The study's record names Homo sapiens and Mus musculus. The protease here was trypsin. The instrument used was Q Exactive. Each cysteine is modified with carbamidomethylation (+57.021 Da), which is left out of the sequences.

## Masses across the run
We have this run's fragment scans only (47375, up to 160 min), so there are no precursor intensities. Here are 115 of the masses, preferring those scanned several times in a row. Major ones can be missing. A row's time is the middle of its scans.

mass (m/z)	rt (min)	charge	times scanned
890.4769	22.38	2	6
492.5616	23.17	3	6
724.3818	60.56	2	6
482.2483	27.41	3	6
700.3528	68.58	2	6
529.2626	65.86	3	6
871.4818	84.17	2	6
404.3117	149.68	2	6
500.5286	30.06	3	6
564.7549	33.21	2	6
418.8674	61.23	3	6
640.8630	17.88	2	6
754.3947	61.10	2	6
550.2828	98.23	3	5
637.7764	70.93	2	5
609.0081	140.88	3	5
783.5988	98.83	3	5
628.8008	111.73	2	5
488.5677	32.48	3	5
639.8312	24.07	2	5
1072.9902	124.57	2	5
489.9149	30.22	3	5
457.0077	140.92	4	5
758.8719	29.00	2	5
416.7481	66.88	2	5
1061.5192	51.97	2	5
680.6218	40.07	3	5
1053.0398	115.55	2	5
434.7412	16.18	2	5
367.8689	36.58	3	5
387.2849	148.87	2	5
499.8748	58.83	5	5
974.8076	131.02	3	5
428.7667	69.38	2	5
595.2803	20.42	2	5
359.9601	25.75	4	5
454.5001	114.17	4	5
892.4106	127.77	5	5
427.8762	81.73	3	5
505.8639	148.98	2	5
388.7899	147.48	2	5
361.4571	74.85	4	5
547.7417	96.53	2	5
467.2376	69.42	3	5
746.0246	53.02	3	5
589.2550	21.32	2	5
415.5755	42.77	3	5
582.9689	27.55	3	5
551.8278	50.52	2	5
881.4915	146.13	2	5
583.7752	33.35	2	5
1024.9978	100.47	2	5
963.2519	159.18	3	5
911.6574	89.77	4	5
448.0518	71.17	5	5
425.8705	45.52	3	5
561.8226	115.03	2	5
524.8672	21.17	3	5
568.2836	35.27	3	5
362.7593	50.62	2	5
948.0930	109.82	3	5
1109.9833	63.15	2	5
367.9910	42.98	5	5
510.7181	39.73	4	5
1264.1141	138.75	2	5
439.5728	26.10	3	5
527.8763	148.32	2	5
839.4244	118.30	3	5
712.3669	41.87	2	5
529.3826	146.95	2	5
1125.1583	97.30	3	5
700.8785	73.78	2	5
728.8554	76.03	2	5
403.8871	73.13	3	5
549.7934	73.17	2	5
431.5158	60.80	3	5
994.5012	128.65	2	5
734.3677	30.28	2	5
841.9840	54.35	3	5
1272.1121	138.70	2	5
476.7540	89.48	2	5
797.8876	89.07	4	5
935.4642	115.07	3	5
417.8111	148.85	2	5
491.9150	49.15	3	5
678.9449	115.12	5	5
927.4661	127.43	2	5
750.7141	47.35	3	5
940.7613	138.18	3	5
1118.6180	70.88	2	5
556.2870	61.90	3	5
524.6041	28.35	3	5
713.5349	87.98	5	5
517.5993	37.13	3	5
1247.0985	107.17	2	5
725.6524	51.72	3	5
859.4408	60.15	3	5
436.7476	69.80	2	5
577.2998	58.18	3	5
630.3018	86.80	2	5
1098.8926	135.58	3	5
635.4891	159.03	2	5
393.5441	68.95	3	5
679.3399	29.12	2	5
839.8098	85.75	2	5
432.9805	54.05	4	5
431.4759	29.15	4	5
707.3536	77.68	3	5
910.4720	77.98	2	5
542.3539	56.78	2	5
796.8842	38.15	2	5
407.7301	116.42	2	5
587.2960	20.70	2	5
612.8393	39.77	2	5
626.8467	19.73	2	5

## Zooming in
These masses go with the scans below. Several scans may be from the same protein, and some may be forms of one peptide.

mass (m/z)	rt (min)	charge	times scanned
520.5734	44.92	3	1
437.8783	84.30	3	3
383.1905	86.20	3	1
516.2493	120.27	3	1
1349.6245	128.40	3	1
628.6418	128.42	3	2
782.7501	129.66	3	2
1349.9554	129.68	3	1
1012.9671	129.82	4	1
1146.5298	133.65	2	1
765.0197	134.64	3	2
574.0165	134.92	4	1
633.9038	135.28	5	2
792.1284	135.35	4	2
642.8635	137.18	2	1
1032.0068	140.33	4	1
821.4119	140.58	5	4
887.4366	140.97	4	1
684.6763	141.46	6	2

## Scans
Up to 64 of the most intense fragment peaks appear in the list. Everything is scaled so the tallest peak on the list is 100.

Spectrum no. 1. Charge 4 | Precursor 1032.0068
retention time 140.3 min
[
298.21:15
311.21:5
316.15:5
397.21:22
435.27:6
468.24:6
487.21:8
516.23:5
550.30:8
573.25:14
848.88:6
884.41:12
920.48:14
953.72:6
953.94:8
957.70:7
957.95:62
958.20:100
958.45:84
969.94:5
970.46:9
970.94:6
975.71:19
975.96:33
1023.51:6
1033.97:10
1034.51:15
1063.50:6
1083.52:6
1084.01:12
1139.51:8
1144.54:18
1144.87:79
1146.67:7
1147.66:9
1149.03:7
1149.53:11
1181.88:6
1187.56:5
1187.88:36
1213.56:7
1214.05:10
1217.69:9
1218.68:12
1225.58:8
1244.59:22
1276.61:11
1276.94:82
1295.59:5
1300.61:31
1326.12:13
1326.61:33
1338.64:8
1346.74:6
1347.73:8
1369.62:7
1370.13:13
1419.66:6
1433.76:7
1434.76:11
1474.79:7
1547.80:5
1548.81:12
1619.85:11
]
Proposed peptide: ILAPGIEPFSLQVSPQEMVQEIHQVLMDREDTCHR, carrying a sodium ion in place of a proton (+21.982 Da) at an undetermined site
Chance of being right: 0.40
Not ruled out: none close
Peak assignments:
y4+ 573.25
y7++ 487.21
y13++ 848.88
y15++ 969.94
y16++ 1033.97
y17++ 1083.52
y18++ 1149.03
y19++ 1213.56
y21++ 1326.12
y21+++ 884.41
y22++ 1369.62
y29+++ 1187.56
y32+++ 1276.61
y32++++ 957.70
b3+ 298.21
b14+ 1474.79
y18++ M+1 1149.53
y21++ M+1 1326.61
y22++ M+1 1370.13

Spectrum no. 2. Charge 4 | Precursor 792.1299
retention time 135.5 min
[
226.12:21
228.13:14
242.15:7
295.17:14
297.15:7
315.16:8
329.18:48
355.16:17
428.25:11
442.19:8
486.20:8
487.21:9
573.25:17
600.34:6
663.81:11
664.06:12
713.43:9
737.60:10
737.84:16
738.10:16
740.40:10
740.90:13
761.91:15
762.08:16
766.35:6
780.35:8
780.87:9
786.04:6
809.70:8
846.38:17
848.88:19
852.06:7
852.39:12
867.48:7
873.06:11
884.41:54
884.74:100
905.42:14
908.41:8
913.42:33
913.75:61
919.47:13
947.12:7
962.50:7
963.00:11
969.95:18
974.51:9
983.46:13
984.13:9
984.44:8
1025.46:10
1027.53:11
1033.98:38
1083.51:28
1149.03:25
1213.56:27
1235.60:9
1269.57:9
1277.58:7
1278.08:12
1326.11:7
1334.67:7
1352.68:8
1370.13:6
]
Proposed peptide: SLQVSPQEMVQEIHQVLMDREDTCHR
Chance of being right: 0.99
Not ruled out: none close
Peak assignments:
y4+ 573.25
y7++ 487.21
y12++ 780.35
y13++ 848.88
y14++ 905.42
y15++ 969.95
y16++ 1033.98
y17++ 1083.51
y18++ 1149.03
y18+++ 766.35
y19++ 1213.56
y20++ 1277.58
y20+++ 852.06
y21++ 1326.11
y21+++ 884.41
y22+++ 913.42
b3+ 329.18
b4+ 428.25
b7+ 740.40
y16-NH3++ 1025.46
int PQ 226.12
int QV 228.13
int LQ 242.15
int QVS-H2O 297.15
int QVS 315.16
int PQE 355.16
int SPQE 442.19
int PQEM 486.20
y20+++ M+1 852.39
y21+++ M+1 884.74
y22+++ M+1 913.75
y20++ M+1 1278.08

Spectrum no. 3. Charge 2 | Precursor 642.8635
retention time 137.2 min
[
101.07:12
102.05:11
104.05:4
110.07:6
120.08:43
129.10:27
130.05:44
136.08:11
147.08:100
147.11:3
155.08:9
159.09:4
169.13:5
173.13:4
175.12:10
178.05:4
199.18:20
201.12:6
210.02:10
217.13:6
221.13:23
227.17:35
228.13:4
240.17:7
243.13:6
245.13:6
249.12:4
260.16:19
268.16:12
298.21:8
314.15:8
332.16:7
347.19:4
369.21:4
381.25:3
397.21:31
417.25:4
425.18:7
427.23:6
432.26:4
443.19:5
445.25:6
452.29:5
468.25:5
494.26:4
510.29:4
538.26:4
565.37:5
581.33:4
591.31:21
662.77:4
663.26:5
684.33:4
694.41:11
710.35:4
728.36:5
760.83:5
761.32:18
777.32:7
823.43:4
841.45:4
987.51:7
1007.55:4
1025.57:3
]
Proposed peptide: ILAPGIEPFSLQ
Chance of being right: 0.99
Not ruled out: none close
Peak assignments:
y1+ 147.08
y2+ 260.16
y3+ 347.19
y4+ 494.26
y5+ 591.31
y9+ 987.51
b2+ 227.17
b3+ 298.21
b5+ 452.29
b6+ 565.37
b7+ 694.41
b10+ 1025.57
y1-NH3+ 130.05
y2-NH3+ 243.13
b10-H2O+ 1007.55
a2+ 199.18
int PG 155.08
int SL-CO 173.13
int SL 201.12
int PF-CO 217.13
int PF 245.13
int PGI 268.16
int PFS-H2O 314.15
int PFS 332.16
int PGIE 397.21
int PFSL 445.25
Q immonium 101.07
E immonium 102.05
F immonium 120.08

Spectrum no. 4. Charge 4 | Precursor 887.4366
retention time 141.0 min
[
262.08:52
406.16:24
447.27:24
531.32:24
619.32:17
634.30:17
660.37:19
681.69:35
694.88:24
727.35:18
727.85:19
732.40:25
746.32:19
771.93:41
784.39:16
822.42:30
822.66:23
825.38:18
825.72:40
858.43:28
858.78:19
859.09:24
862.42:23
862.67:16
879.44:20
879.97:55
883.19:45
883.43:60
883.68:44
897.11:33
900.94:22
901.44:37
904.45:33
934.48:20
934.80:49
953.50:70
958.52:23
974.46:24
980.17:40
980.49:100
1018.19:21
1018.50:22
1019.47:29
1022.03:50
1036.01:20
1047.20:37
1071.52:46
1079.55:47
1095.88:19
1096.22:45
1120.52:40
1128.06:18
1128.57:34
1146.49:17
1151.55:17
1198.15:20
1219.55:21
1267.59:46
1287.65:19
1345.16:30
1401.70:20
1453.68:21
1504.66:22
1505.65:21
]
Proposed peptide: TCFSLHLDGNMLDHFSELRSVEGLQEGSVLR
Chance of being right: 0.90
Not ruled out: none close
Peak assignments:
y5+ 531.32
y6+ 660.37
y14++ 771.93
y16++ 879.97
y17++ 953.50
y18++ 1022.03
y18+++ 681.69
y19++ 1079.55
y23+++ 858.43
y25+++ 934.48
y26+++ 980.17
y29+++ 1095.88
b2+ 262.08
b6+ 746.32
b13+ 1504.66
y29+++ M+1 1096.22

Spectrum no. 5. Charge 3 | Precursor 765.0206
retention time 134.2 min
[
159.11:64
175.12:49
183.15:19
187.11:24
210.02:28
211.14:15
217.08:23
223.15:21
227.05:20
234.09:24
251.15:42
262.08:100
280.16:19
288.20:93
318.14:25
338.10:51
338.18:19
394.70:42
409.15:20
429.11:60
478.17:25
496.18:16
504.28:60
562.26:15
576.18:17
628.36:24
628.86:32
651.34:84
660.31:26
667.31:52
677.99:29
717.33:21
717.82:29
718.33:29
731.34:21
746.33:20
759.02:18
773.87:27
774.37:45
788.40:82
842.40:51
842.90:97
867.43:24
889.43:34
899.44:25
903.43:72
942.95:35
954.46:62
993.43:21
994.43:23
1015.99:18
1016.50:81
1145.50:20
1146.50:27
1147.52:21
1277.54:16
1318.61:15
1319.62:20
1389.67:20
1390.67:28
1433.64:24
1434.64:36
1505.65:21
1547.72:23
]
Relative to scan 4, this peptide measures about 1253.68 Da lighter. Shared peaks include that scan's b2+ and b6+. Moved by the same mass, divided by the ion's charge: scan 4's y29+++ to 677.99 (y17+++ here).
Proposed peptide: TCFSLHLDGN(deam)MLDHFSELR
Chance of being right: 0.95
Not ruled out: none close
Peak assignments:
y1+ 175.12
y2+ 288.20
y4+ 504.28
y5+ 651.34
y6+ 788.40
y6++ 394.70
y7+ 903.43
y11+ 1319.62
y11++ 660.31
y12+ 1434.64
y12++ 717.82
y13+ 1547.72
y13++ 774.37
y14++ 842.90
y15++ 899.44
y16++ 942.95
y17++ 1016.50
y17+++ 677.99
y18+++ 731.34
b2+ 262.08
b3+ 409.15
b4+ 496.18
b6+ 746.33
b10+ 1146.50
b11+ 1277.54
b13+ 1505.65
b4-H2O+ 478.17
b17-H2O++ 994.43
a2+ 234.09
parent-H2O+++ 759.02
int SE 217.08
int LH-CO 223.15
int LH 251.15
y12++ M+1 718.33

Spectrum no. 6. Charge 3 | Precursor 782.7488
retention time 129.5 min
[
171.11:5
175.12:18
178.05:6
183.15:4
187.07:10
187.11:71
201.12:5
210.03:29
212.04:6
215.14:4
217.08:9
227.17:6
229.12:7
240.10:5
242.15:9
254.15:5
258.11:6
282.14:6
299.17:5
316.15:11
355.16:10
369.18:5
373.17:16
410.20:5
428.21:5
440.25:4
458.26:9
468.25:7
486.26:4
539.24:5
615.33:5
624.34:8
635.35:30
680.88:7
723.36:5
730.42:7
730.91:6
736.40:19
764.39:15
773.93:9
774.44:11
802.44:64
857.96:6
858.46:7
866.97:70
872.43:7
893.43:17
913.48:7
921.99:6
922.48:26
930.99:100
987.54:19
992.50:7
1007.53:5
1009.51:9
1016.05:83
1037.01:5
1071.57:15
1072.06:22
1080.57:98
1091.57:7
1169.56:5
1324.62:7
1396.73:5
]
Proposed peptide: SVEGLQEGSVLRVVEEPYTVR
Chance of being right: 0.99
Not ruled out: none close
Peak assignments:
y1+ 175.12
y5+ 635.35
y6+ 764.39
y7+ 893.43
y8+ 992.50
y9+ 1091.57
y10++ 624.34
y11++ 680.88
y12++ 730.42
y13++ 773.93
y14++ 802.44
y15++ 866.97
y16++ 930.99
y17++ 987.54
y18++ 1016.05
y19++ 1080.57
b2+ 187.11
b3+ 316.15
b4+ 373.17
b5+ 486.26
y10-H2O++ 615.33
y15-H2O++ 857.96
y16-H2O++ 921.99
y16-NH3++ 922.48
y18-NH3++ 1007.53
y19-H2O++ 1071.57
y19-NH3++ 1072.06
b4-H2O+ 355.16
b5-H2O+ 468.25
a5+ 458.26
int GL 171.11
int EG 187.07
int TV 201.12
int VE 229.12
int QE-H2O 240.10
int LQ 242.15
int QE 258.11
int GLQ 299.17
int EGLQ 428.21
y13++ M+1 774.44
y15-H2O++ M+1 858.46

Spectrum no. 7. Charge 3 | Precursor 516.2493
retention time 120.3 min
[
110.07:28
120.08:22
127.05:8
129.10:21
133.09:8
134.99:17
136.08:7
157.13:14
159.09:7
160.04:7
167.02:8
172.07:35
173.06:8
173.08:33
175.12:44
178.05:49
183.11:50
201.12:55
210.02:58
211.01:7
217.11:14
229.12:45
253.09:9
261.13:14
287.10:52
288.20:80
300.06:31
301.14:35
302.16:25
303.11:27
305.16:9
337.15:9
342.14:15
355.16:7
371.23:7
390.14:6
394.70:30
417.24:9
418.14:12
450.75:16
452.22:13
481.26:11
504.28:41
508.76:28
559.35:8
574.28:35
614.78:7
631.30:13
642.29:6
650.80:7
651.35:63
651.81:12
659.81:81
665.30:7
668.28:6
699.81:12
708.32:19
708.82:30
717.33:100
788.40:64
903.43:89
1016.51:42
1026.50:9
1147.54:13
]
Compared with scan 5, this peptide measures about 746.31 Da lighter. Shared peaks include that scan's y1+, y2+, y4+, y5+, y6+, y6++ and y7+.
Proposed peptide: LDGNMLDHFSELR
Chance of being right: 0.99
Not ruled out: none close
Peak assignments:
y1+ 175.12
y2+ 288.20
y3+ 417.24
y4+ 504.28
y5+ 651.35
y6+ 788.40
y6++ 394.70
y7+ 903.43
y7++ 452.22
y8+ 1016.51
y8++ 508.76
y9+ 1147.54
y9++ 574.28
y10++ 631.30
y11++ 659.81
y12++ 717.33
b2+ 229.12
y11-H2O++ 650.80
y12-H2O++ 708.32
y12-NH3++ 708.82
a2+ 201.12
int GN 172.07
int DG 173.06
int DH 253.09
int DGN 287.10
int GNM 303.11
int DGNM 418.14
H immonium 110.07
F immonium 120.08

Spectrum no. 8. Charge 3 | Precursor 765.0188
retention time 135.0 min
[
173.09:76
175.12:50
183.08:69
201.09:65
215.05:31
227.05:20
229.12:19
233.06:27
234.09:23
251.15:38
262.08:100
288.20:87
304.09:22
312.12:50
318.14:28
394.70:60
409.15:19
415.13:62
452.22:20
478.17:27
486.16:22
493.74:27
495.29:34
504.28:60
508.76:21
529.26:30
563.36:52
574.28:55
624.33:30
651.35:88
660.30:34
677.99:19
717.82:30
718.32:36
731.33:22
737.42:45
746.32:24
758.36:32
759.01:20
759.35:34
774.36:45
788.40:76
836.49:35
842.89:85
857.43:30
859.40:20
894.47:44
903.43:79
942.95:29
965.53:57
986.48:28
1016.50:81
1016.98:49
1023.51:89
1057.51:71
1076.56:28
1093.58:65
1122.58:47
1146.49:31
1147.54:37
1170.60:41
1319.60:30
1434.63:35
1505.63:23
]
The same precursor as scan 5. Shared peaks include that scan's y11++, y12+, y12++, y13++, y14++, y16++, y17+++ and y18+++.
Proposed peptide: TCFSLHLDGN(deam)MLDHFSELR
Chance of being right: 0.99
Not ruled out: none close
Peak assignments:
y1+ 175.12
y2+ 288.20
y4+ 504.28
y5+ 651.35
y6+ 788.40
y6++ 394.70
y7+ 903.43
y7++ 452.22
y8++ 508.76
y9++ 574.28
y11+ 1319.60
y11++ 660.30
y12+ 1434.63
y12++ 717.82
y13++ 774.36
y14++ 842.89
y16++ 942.95
y17+++ 677.99
y18+++ 731.33
b2+ 262.08
b3+ 409.15
b6+ 746.32
b7+ 859.40
b10+ 1146.49
b13+ 1505.63
b4-H2O+ 478.17
a2+ 234.09
parent-H2O+++ 759.01
int LD 229.12
int LH 251.15
int GN(deam)M 304.09
y12++ M+1 718.32
parent-H2O+++ M+1 759.35

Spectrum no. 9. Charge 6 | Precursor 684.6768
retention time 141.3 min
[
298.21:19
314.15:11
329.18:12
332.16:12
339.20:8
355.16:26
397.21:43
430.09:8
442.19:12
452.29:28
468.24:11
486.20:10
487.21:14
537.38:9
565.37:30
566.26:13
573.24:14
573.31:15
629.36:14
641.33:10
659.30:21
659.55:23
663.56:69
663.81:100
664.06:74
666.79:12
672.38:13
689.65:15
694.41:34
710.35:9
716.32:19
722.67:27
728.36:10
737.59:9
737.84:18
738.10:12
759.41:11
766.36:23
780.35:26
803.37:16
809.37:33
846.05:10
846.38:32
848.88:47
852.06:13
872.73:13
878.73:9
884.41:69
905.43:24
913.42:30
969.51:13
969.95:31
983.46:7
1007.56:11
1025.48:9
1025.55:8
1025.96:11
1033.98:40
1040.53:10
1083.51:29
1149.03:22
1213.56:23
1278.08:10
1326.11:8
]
Relative to scan 2, the neutral mass is about 937.53 Da heavier. Recurring here: that scan's y17++, y18++, y18+++, y19++, y20+++, y21++, y21+++ and y22+++.
Proposed peptide: ILAPGIEPFSLQVSPQEMVQEIHQVLMDREDTCHR
Chance of being right: 0.99
Not ruled out: none close
Peak assignments:
y7++ 487.21
y10++ 666.79
y11++ 716.32
y12++ 780.35
y13++ 848.88
y13+++ 566.26
y14++ 905.43
y15++ 969.95
y16++ 1033.98
y16+++ 689.65
y17++ 1083.51
y17+++ 722.67
y18++ 1149.03
y18+++ 766.36
y19++ 1213.56
y19+++ 809.37
y20+++ 852.06
y21++ 1326.11
y21+++ 884.41
y22+++ 913.42
b3+ 298.21
b5+ 452.29
b6+ 565.37
b7+ 694.41
b10-H2O+ 1007.56
a6+ 537.38
int PFS-H2O 314.15
int SLQ 329.18
int PFS 332.16
int LAPG 339.20
int PQE 355.16
int PGIE 397.21
int SPQE 442.19
int PQEM 486.20
int PFSLQ 573.31
int PGIEPF 641.33

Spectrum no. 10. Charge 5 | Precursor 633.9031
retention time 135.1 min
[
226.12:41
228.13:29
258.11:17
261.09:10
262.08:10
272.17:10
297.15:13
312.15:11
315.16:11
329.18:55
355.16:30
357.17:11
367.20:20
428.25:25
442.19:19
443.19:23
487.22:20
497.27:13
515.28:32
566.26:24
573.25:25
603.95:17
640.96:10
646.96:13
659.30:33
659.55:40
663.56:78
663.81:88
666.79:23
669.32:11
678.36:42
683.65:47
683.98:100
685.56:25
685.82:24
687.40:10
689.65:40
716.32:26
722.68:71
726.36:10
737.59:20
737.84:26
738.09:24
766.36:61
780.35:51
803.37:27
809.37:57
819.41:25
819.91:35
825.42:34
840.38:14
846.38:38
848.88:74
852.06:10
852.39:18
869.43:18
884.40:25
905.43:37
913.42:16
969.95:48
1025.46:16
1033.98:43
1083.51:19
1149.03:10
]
Same neutral mass as scan 2, at another charge and at about the same time. Recurring here: scan 2's y15++, y16++, y17++, y18++, y18+++, y20+++, y21+++ and y22+++.
Proposed peptide: SLQVSPQEMVQEIHQVLMDREDTCHR
Chance of being right: 0.99
Not ruled out: none close
Peak assignments:
y4+ 573.25
y7++ 487.22
y10++ 666.79
y11++ 716.32
y12++ 780.35
y13++ 848.88
y13+++ 566.26
y14++ 905.43
y14+++ 603.95
y15++ 969.95
y15+++ 646.96
y16++ 1033.98
y16+++ 689.65
y17++ 1083.51
y17+++ 722.68
y18++ 1149.03
y18+++ 766.36
y19+++ 809.37
y20+++ 852.06
y21+++ 884.40
y22+++ 913.42
b3+ 329.18
b4+ 428.25
b5+ 515.28
b8+ 869.43
y13-NH3++ 840.38
y16-NH3++ 1025.46
b3-NH3+ 312.15
b5-H2O+ 497.27
int PQ 226.12
int QV 228.13
int QE 258.11
int EM 261.09
int TC 262.08
int PQE 355.16
int VQE 357.17
int SPQE 442.19
y20+++ M+1 852.39

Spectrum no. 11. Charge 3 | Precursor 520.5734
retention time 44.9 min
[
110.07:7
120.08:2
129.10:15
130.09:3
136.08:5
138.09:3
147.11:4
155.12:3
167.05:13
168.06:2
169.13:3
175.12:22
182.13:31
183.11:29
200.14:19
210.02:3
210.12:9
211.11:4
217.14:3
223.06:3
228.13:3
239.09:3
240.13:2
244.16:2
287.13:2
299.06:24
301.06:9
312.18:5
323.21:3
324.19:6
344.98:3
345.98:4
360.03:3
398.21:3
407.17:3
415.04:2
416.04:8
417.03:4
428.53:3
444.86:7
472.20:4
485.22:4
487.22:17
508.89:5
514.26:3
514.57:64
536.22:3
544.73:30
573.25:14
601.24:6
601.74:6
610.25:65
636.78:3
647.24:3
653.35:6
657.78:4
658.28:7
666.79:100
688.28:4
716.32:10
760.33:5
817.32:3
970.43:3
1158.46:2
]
Relative to scan 10, the neutral mass is about 1605.78 Da lighter. Recurring here: that scan's y4+, y7++, y10++ and y11++.
Proposed peptide: QVLMDREDTCHR
Chance of being right: 0.99
Not ruled out: none close
Peak assignments:
y1+ 175.12
y2+ 312.18
y3+ 472.20
y4+ 573.25
y4++ 287.13
y5+ 688.28
y6+ 817.32
y7++ 487.22
y8++ 544.73
y9++ 610.25
y9+++ 407.17
y10++ 666.79
y10+++ 444.86
y11++ 716.32
b2+ 228.13
y8-NH3++ 536.22
y9-H2O++ 601.24
y9-NH3++ 601.74
y10-H2O++ 657.78
y10-NH3++ 658.28
b2-H2O+ 210.12
b2-NH3+ 211.11
b3-H2O+ 323.21
b3-NH3+ 324.19
b8-NH3+ 970.43
b8-H2O++ 485.22
a2+ 200.14
parent-H2O+++ 514.57
H immonium 110.07

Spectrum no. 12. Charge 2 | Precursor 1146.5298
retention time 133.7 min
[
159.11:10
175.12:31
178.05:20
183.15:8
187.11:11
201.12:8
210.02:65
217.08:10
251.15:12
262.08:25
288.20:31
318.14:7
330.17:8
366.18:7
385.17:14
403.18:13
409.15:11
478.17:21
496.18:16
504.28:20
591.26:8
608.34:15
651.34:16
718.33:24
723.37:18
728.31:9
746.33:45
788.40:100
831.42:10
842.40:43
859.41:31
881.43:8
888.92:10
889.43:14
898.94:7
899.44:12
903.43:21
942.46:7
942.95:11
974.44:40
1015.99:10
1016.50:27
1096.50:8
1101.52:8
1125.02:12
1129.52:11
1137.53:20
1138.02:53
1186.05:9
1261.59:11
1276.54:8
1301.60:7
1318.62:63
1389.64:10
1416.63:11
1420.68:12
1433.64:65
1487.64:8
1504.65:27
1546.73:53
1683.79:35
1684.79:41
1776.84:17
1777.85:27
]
Relative to scan 8, the neutral mass is about 0.99 Da lighter. Shared peaks include scan 8's b6+, b7+, y1+, y2+, y4+, y5+, y6+ and y7+. Moved by the same mass, divided by the ion's charge: scan 8's b13+ to 1504.65, y11+ to 1318.62, y12+ to 1433.64, y14++ to 842.40, y16++ to 942.46.
Proposed peptide: TCFSLHLDGNMLDHFSELR
Chance of being right: 0.99
Not ruled out: none close
Peak assignments:
y1+ 175.12
y2+ 288.20
y4+ 504.28
y5+ 651.34
y6+ 788.40
y7+ 903.43
y8+ 1016.50
y10+ 1261.59
y11+ 1318.62
y12+ 1433.64
y13+ 1546.73
y14+ 1683.79
y14++ 842.40
y15++ 898.94
y16++ 942.46
y17++ 1015.99
b2+ 262.08
b3+ 409.15
b4+ 496.18
b6+ 746.33
b7+ 859.41
b8+ 974.44
b11+ 1276.54
b13+ 1504.65
y11-NH3+ 1301.60
b4-H2O+ 478.17
b5-H2O+ 591.26
b6-H2O+ 728.31
a6+ 718.33
parent-H2O++ 1137.53
int SL 201.12
int SE 217.08
int LH 251.15
int SEL 330.17
int HLD 366.18
y15++ M+1 899.44
y16++ M+1 942.95
parent-H2O++ M+1 1138.02
y14+ M+1 1684.79

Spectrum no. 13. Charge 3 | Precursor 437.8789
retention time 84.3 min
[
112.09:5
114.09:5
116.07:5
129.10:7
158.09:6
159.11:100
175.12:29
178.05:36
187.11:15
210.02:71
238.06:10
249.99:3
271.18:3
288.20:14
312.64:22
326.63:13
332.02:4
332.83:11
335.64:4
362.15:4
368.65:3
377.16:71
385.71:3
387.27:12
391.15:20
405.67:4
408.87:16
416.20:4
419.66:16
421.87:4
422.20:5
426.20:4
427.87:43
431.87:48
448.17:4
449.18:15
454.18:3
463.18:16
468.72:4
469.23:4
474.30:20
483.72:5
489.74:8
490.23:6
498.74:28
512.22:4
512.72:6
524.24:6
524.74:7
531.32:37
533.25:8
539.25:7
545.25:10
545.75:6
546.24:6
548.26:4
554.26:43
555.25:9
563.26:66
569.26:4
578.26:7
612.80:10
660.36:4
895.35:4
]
Compared with scan 6, this peptide measures about 1034.61 Da lighter. The peaks in common include that scan's b2+ and y1+. Shifted by that mass, divided by the ion's charge: scan 6's y19++ to 563.26 (y10++ here).
Proposed peptide: SVEGLQEGSVLR and a calcium ion in place of two protons (+37.947 Da), position not fixed by the fragments
Chance of being right: 0.90
Not ruled out: none close
Peak assignments:
y1+ 175.12
y2+ 288.20
y3+ 387.27
y4+ 474.30
y5+ 531.32
y6+ 660.36
y10++ 563.26
y11++ 612.80
y11+++ 408.87
b2+ 187.11
y1-NH3+ 158.09
y2-NH3+ 271.18
y7-H2O++ 385.71
y10-H2O++ 554.26
a2+ 159.11
parent-H2O+++ 431.87
R-NH3 immonium 112.09

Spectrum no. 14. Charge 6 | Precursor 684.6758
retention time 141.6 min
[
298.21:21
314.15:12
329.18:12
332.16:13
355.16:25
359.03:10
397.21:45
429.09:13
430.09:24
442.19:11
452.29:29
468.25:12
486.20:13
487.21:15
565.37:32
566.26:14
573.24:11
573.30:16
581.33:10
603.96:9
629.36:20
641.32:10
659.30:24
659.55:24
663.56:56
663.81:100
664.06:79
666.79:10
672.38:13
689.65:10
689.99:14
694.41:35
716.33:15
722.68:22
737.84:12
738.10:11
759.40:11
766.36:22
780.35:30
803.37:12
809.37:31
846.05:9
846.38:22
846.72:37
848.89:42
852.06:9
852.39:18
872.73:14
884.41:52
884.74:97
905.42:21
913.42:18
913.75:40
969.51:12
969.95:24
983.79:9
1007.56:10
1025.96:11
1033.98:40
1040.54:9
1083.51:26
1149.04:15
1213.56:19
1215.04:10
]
Same precursor as scan 9 and at about the same time. Shared peaks include scan 9's y17+++, y18++, y18+++, y19++, y19+++, y20+++, y21+++ and y22+++.
Proposed peptide: ILAPGIEPFSLQVSPQEMVQEIHQVLMDREDTCHR
Chance of being right: 0.99
Not ruled out: none close
Peak assignments:
y7++ 487.21
y10++ 666.79
y11++ 716.33
y12++ 780.35
y13++ 848.89
y13+++ 566.26
y14++ 905.42
y14+++ 603.96
y15++ 969.95
y16++ 1033.98
y16+++ 689.65
y17++ 1083.51
y17+++ 722.68
y18++ 1149.04
y18+++ 766.36
y19++ 1213.56
y19+++ 809.37
y20+++ 852.06
y21+++ 884.41
y22+++ 913.42
b3+ 298.21
b5+ 452.29
b6+ 565.37
b7+ 694.41
b10-H2O+ 1007.56
int PFS-H2O 314.15
int SLQ 329.18
int PFS 332.16
int PQE 355.16
int PGIE 397.21
int SPQE 442.19
int PQEM 486.20
int PFSLQ 573.30
y16+++ M+1 689.99
y20+++ M+1 852.39
y21+++ M+1 884.74
y22+++ M+1 913.75

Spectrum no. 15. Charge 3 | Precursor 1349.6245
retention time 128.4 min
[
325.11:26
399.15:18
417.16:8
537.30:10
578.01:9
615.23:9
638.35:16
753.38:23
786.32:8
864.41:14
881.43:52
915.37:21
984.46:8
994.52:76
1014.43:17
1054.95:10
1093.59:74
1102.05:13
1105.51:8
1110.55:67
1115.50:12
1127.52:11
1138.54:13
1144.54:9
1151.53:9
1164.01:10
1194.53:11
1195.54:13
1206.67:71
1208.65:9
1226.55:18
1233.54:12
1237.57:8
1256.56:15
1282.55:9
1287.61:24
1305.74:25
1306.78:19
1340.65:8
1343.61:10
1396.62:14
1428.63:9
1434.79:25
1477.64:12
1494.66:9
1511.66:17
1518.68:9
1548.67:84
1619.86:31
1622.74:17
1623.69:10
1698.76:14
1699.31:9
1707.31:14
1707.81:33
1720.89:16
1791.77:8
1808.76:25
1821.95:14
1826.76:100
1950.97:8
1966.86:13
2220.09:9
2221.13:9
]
Proposed peptide: EEGTSEPPRENGLDEGEPGDETTGQEVIVIQDTGFSVK isolated at M+1
Chance of being right: 0.99
Not ruled out: none close
Peak assignments:
y5+ 537.30
y6+ 638.35
y7+ 753.38
y8+ 881.43
y9+ 994.52
y10+ 1093.59
y11+ 1206.67
y12+ 1305.74
y13+ 1434.79
y15+ 1619.86
y16+ 1720.89
y17+ 1821.95
y21+ 2220.09
y21++ 1110.55
y32++ 1707.31
b4+ 417.16
b13+ 1396.62
b14+ 1511.66
b17+ 1826.76
y8-NH3+ 864.41
b4-H2O+ 399.15
b6-H2O+ 615.23
b17-H2O+ 1808.76
parent-NH3+++ 1343.61
y32++ M+1 1707.81

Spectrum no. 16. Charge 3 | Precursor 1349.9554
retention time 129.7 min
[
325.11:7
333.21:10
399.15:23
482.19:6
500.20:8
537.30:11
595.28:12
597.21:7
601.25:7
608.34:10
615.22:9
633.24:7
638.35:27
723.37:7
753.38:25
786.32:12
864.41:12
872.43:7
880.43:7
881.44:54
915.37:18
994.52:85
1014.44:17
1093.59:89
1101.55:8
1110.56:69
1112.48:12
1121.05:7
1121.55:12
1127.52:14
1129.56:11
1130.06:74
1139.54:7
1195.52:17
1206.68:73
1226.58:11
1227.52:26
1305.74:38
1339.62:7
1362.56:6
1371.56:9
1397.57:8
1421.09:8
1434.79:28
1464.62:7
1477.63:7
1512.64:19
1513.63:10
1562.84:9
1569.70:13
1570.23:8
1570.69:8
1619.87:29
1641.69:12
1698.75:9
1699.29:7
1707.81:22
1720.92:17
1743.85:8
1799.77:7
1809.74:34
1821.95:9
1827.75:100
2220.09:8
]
Proposed peptide: EEGTSEPPREN(deam)GLDEGEPGDETTGQEVIVIQDTGFSVK isolated at M+1
Chance of being right: 0.90
Not ruled out: none close
Peak assignments:
y3+ 333.21
y5+ 537.30
y6+ 638.35
y7+ 753.38
y8+ 881.44
y9+ 994.52
y10+ 1093.59
y11+ 1206.68
y12+ 1305.74
y13+ 1434.79
y14+ 1562.84
y15+ 1619.87
y16+ 1720.92
y17+ 1821.95
y21+ 2220.09
y21++ 1110.56
y32++ 1707.81
b6+ 633.24
b10+ 1112.48
b11+ 1227.52
b14+ 1512.64
b15+ 1641.69
b17+ 1827.75
b26++ 1371.56
b27++ 1421.09
b28++ 1477.63
y8-NH3+ 864.41
y21-H2O++ 1101.55
y32-NH3++ 1699.29
b4-H2O+ 399.15
b6-H2O+ 615.22
b17-H2O+ 1809.74
b26-H2O++ 1362.56
int PGDET 500.20
int PPREN(deam) 595.28
int PGDETT 601.25

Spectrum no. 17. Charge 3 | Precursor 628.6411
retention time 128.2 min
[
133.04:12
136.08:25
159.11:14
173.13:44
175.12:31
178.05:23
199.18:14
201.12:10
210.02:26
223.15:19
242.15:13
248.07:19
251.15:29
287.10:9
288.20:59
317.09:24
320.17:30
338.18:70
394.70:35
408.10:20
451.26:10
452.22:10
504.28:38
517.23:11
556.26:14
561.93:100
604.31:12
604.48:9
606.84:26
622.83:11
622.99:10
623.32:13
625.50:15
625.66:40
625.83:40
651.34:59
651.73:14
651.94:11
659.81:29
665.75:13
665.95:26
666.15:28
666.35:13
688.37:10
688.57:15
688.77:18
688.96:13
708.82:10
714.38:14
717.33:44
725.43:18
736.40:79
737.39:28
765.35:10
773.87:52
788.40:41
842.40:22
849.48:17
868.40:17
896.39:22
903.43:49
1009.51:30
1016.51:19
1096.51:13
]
Compared with scan 7, the neutral mass is about 337.18 Da heavier. Shared peaks include that scan's y5+, y6+, y6++, y7+, y7++, y8+, y11++ and y12++.
Proposed peptide: SLHLDGNMLDHFSELR
Chance of being right: 0.99
Not ruled out: none close
Peak assignments:
y1+ 175.12
y2+ 288.20
y4+ 504.28
y5+ 651.34
y6+ 788.40
y6++ 394.70
y7+ 903.43
y7++ 452.22
y8+ 1016.51
y11++ 659.81
y12++ 717.33
y13++ 773.87
y14++ 842.40
y14+++ 561.93
b2+ 201.12
b3+ 338.18
b4+ 451.26
b8+ 868.40
b10+ 1096.51
y12-NH3++ 708.82
y13-NH3++ 765.35
b3-H2O+ 320.17
a2+ 173.13
int LH-CO 223.15
int LH 251.15
int DGN 287.10

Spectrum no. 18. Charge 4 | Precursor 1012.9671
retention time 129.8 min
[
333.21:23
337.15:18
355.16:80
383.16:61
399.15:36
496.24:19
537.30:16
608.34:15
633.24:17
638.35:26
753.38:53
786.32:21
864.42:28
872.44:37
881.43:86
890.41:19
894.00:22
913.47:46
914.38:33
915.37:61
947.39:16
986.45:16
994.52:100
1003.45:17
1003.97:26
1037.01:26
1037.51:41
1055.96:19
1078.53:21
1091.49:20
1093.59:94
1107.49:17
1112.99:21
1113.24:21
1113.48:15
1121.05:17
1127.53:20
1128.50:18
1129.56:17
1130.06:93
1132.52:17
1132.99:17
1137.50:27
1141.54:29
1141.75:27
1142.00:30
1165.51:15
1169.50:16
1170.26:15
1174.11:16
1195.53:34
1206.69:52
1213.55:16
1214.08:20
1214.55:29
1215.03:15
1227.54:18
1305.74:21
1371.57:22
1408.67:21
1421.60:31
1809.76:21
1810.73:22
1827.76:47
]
Proposed peptide: EEGTSEPPREN(deam)GLDEGEPGDETTGQEVIVIQDTGFSVK isolated at M+2
Chance of being right: 0.90
Not ruled out: none close
Peak assignments:
y3+ 333.21
y5+ 537.30
y6+ 638.35
y7+ 753.38
y8+ 881.43
y9+ 994.52
y10+ 1093.59
y11+ 1206.69
y12+ 1305.74
b6+ 633.24
b17+ 1827.76
b17++ 914.38
b26++ 1371.57
y8-NH3+ 864.42
b4-H2O+ 399.15
b17-H2O+ 1809.76
b17-NH3+ 1810.73

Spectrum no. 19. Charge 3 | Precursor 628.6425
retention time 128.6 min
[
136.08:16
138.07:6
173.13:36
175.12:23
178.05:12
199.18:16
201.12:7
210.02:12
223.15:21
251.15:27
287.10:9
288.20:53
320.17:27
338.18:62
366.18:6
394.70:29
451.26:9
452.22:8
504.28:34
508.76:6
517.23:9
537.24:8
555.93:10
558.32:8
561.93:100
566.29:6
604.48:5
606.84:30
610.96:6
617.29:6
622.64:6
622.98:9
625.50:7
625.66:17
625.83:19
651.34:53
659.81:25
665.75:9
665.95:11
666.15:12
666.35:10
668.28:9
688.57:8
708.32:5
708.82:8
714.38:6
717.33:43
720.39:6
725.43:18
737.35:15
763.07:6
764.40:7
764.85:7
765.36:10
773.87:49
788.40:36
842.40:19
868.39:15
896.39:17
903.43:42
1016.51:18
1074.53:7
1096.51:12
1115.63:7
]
The same precursor as scan 17 and at about the same time. The peaks in common include scan 17's y7+, y7++, y8+, y11++, y12++, y13++, y14++ and y14+++.
Proposed peptide: SLHLDGNMLDHFSELR
Chance of being right: 0.99
Not ruled out: none close
Peak assignments:
y1+ 175.12
y2+ 288.20
y4+ 504.28
y5+ 651.34
y6+ 788.40
y6++ 394.70
y7+ 903.43
y7++ 452.22
y8+ 1016.51
y8++ 508.76
y11++ 659.81
y12++ 717.33
y13++ 773.87
y14++ 842.40
y14+++ 561.93
b2+ 201.12
b3+ 338.18
b4+ 451.26
b5+ 566.29
b7+ 737.35
b8+ 868.39
b10+ 1096.51
b11++ 617.29
y12-H2O++ 708.32
y12-NH3++ 708.82
y13-NH3++ 765.36
b3-H2O+ 320.17
a2+ 173.13
parent-H2O+++ 622.64
int LH-CO 223.15
int LH 251.15
int DGN 287.10
int HLD 366.18
parent-H2O+++ M+1 622.98

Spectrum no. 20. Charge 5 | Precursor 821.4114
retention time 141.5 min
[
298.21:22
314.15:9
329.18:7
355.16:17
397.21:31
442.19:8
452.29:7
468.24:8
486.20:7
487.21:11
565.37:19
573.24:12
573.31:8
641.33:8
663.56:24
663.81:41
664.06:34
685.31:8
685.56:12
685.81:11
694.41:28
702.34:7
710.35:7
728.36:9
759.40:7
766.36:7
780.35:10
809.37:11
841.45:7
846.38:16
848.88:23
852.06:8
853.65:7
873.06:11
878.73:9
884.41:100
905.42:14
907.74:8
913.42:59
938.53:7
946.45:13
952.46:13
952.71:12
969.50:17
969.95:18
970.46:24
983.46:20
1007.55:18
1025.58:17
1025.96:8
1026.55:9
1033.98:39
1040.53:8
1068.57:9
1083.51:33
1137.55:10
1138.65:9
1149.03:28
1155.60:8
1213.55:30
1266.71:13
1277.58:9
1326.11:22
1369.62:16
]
The same neutral mass as scan 9, in a different charge state and at about the same time. Recurring here: that scan's y18++, y18+++, y19++, y19+++, y20+++, y21++, y21+++ and y22+++.
Proposed peptide: ILAPGIEPFSLQVSPQEMVQEIHQVLMDREDTCHR
Chance of being right: 0.99
Not ruled out: none close
Peak assignments:
y7++ 487.21
y12++ 780.35
y13++ 848.88
y14++ 905.42
y15++ 969.95
y16++ 1033.98
y17++ 1083.51
y18++ 1149.03
y18+++ 766.36
y19++ 1213.55
y19+++ 809.37
y20++ 1277.58
y20+++ 852.06
y21++ 1326.11
y21+++ 884.41
y22++ 1369.62
y22+++ 913.42
y23+++ 946.45
b3+ 298.21
b5+ 452.29
b6+ 565.37
b7+ 694.41
b9+ 938.53
b11+ 1138.65
b12+ 1266.71
b10-H2O+ 1007.55
int SLQ 329.18
int PQE 355.16
int PGIE 397.21
int SPQE 442.19
int PQEM 486.20
int PGIEPF 641.33

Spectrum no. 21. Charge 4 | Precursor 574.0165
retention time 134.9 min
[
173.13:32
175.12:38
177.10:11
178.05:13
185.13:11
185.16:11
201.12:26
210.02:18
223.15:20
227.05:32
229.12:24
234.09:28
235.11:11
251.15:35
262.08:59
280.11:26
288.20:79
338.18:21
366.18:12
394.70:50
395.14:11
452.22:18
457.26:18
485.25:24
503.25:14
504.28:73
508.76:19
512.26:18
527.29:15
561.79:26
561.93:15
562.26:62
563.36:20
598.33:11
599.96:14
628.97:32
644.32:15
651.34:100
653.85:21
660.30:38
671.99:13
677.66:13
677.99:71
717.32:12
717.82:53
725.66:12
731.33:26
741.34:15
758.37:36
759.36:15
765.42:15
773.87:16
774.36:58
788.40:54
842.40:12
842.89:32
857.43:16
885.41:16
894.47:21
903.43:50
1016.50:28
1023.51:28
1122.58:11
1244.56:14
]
The same neutral mass as scan 8, at another charge and at about the same time. Recurring here: scan 8's y7++, y8++, y11++, y12++, y13++, y14++, y17+++ and y18+++.
Proposed peptide: TCFSLHLDGN(deam)MLDHFSELR
Chance of being right: 0.95
Not ruled out: none close
Peak assignments:
y1+ 175.12
y2+ 288.20
y4+ 504.28
y5+ 651.34
y6+ 788.40
y6++ 394.70
y7+ 903.43
y7++ 452.22
y8++ 508.76
y11++ 660.30
y12++ 717.82
y13++ 774.36
y14++ 842.89
y14+++ 562.26
y15+++ 599.96
y16+++ 628.97
y17+++ 677.99
y18+++ 731.33
b2+ 262.08
y7-H2O+ 885.41
y10-H2O+ 1244.56
a2+ 234.09
int SL-CO 173.13
int SL 201.12
int LH-CO 223.15
int LD 229.12
int FS 235.11
int LH 251.15
int SLH 338.18
int HLD 366.18
int CFS 395.14
int FSLH 485.25

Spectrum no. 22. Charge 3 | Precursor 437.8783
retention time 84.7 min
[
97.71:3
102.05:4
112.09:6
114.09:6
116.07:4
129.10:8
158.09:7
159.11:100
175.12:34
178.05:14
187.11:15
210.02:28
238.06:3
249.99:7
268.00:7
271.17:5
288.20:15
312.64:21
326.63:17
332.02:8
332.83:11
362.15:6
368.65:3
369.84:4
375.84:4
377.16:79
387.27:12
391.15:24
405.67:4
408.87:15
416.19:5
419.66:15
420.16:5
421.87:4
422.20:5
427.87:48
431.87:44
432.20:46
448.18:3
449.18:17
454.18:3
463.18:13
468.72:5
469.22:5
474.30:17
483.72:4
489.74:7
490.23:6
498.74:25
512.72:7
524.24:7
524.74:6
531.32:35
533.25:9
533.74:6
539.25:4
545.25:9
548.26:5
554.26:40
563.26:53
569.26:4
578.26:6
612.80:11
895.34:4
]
Same precursor as scan 13 and at about the same time. Shared peaks include that scan's y1+, y2+, y3+, y4+, y5+, y10++, y11++ and y11+++.
Proposed peptide: SVEGLQEGSVLR with a calcium ion in place of two protons (+37.947 Da) (unlocalised)
Chance of being right: 0.90
Not ruled out: none close
Peak assignments:
y1+ 175.12
y2+ 288.20
y3+ 387.27
y4+ 474.30
y5+ 531.32
y10++ 563.26
y10+++ 375.84
y11++ 612.80
y11+++ 408.87
b2+ 187.11
y1-NH3+ 158.09
y2-NH3+ 271.17
y10-H2O++ 554.26
a2+ 159.11
parent-H2O+++ 431.87
parent-NH3+++ 432.20
E immonium 102.05
R-NH3 immonium 112.09

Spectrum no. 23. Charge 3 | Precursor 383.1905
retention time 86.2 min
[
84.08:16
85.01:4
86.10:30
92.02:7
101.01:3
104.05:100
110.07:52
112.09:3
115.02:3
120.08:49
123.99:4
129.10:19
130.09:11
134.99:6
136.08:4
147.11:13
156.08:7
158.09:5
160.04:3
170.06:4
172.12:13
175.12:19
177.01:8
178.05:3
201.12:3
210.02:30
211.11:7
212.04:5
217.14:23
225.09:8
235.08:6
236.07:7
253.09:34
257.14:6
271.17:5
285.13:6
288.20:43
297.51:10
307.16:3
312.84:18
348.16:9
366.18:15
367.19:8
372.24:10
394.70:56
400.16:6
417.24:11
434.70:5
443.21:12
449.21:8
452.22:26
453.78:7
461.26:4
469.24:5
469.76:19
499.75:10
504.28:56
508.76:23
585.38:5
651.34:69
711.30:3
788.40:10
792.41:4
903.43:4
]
Compared with scan 7, this peptide measures about 399.18 Da lighter. Shared peaks include that scan's y3+, y4+, y5+, y6+, y6++, y7+, y7++ and y8++.
Proposed peptide: MLDHFSELR
Chance of being right: 0.99
Not ruled out: none close
Peak assignments:
y1+ 175.12
y2+ 288.20
y3+ 417.24
y4+ 504.28
y5+ 651.34
y6+ 788.40
y6++ 394.70
y7+ 903.43
y7++ 452.22
y8++ 508.76
y1-NH3+ 158.09
y2-NH3+ 271.17
y7-H2O++ 443.21
y8-H2O++ 499.75
a2+ 217.14
int DH 253.09
int HF-CO 257.14
int HF 285.13
int LDH 366.18
int DHF 400.16
L/I immonium 86.10
M immonium 104.05
H immonium 110.07
R-NH3 immonium 112.09
F immonium 120.08

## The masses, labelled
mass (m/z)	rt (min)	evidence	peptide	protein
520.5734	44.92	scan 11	QVLMDREDTCHR	Cluh
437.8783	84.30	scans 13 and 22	SVEGLQEGSVLR with a calcium ion in place of two protons (+37.947 Da) (unlocalised)	Cluh
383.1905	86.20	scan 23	MLDHFSELR	Cluh
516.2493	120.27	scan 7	LDGNMLDHFSELR	Cluh
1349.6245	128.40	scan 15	EEGTSEPPRENGLDEGEPGDETTGQEVIVIQDTGFSVK isolated at M+1	Cluh
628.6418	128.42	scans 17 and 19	SLHLDGNMLDHFSELR	Cluh
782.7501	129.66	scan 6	SVEGLQEGSVLRVVEEPYTVR	Cluh
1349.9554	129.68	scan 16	EEGTSEPPREN(deam)GLDEGEPGDETTGQEVIVIQDTGFSVK isolated at M+1	Cluh
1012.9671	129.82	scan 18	EEGTSEPPREN(deam)GLDEGEPGDETTGQEVIVIQDTGFSVK isolated at M+2	Cluh
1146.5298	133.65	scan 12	TCFSLHLDGNMLDHFSELR	Cluh
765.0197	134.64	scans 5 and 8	TCFSLHLDGN(deam)MLDHFSELR	Cluh
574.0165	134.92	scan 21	TCFSLHLDGN(deam)MLDHFSELR	Cluh
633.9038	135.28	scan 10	SLQVSPQEMVQEIHQVLMDREDTCHR	Cluh
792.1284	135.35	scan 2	SLQVSPQEMVQEIHQVLMDREDTCHR	Cluh
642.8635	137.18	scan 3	ILAPGIEPFSLQ	Cluh
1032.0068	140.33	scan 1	ILAPGIEPFSLQVSPQEMVQEIHQVLMDREDTCHR + a sodium ion in place of a proton (+21.982 Da) (site open) (only a guess)	Cluh, if the peptide is right
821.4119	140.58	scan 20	ILAPGIEPFSLQVSPQEMVQEIHQVLMDREDTCHR	Cluh
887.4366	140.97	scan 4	TCFSLHLDGNMLDHFSELRSVEGLQEGSVLR	Cluh
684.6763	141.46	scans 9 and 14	ILAPGIEPFSLQVSPQEMVQEIHQVLMDREDTCHR	Cluh

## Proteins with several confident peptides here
- Scans 2, 3, 4, 5, 6, 7, 8, 9, 10, 11, 12, 13, 14, 15, 16, 17, 18, 19, 20, 21, 22 and 23: 12 peptides of Clustered mitochondria protein homolog (Cluh, Q5SW19, Mus musculus). These scans cover residues 14-126 of its 1315 residues. Scan 1 may belong here too.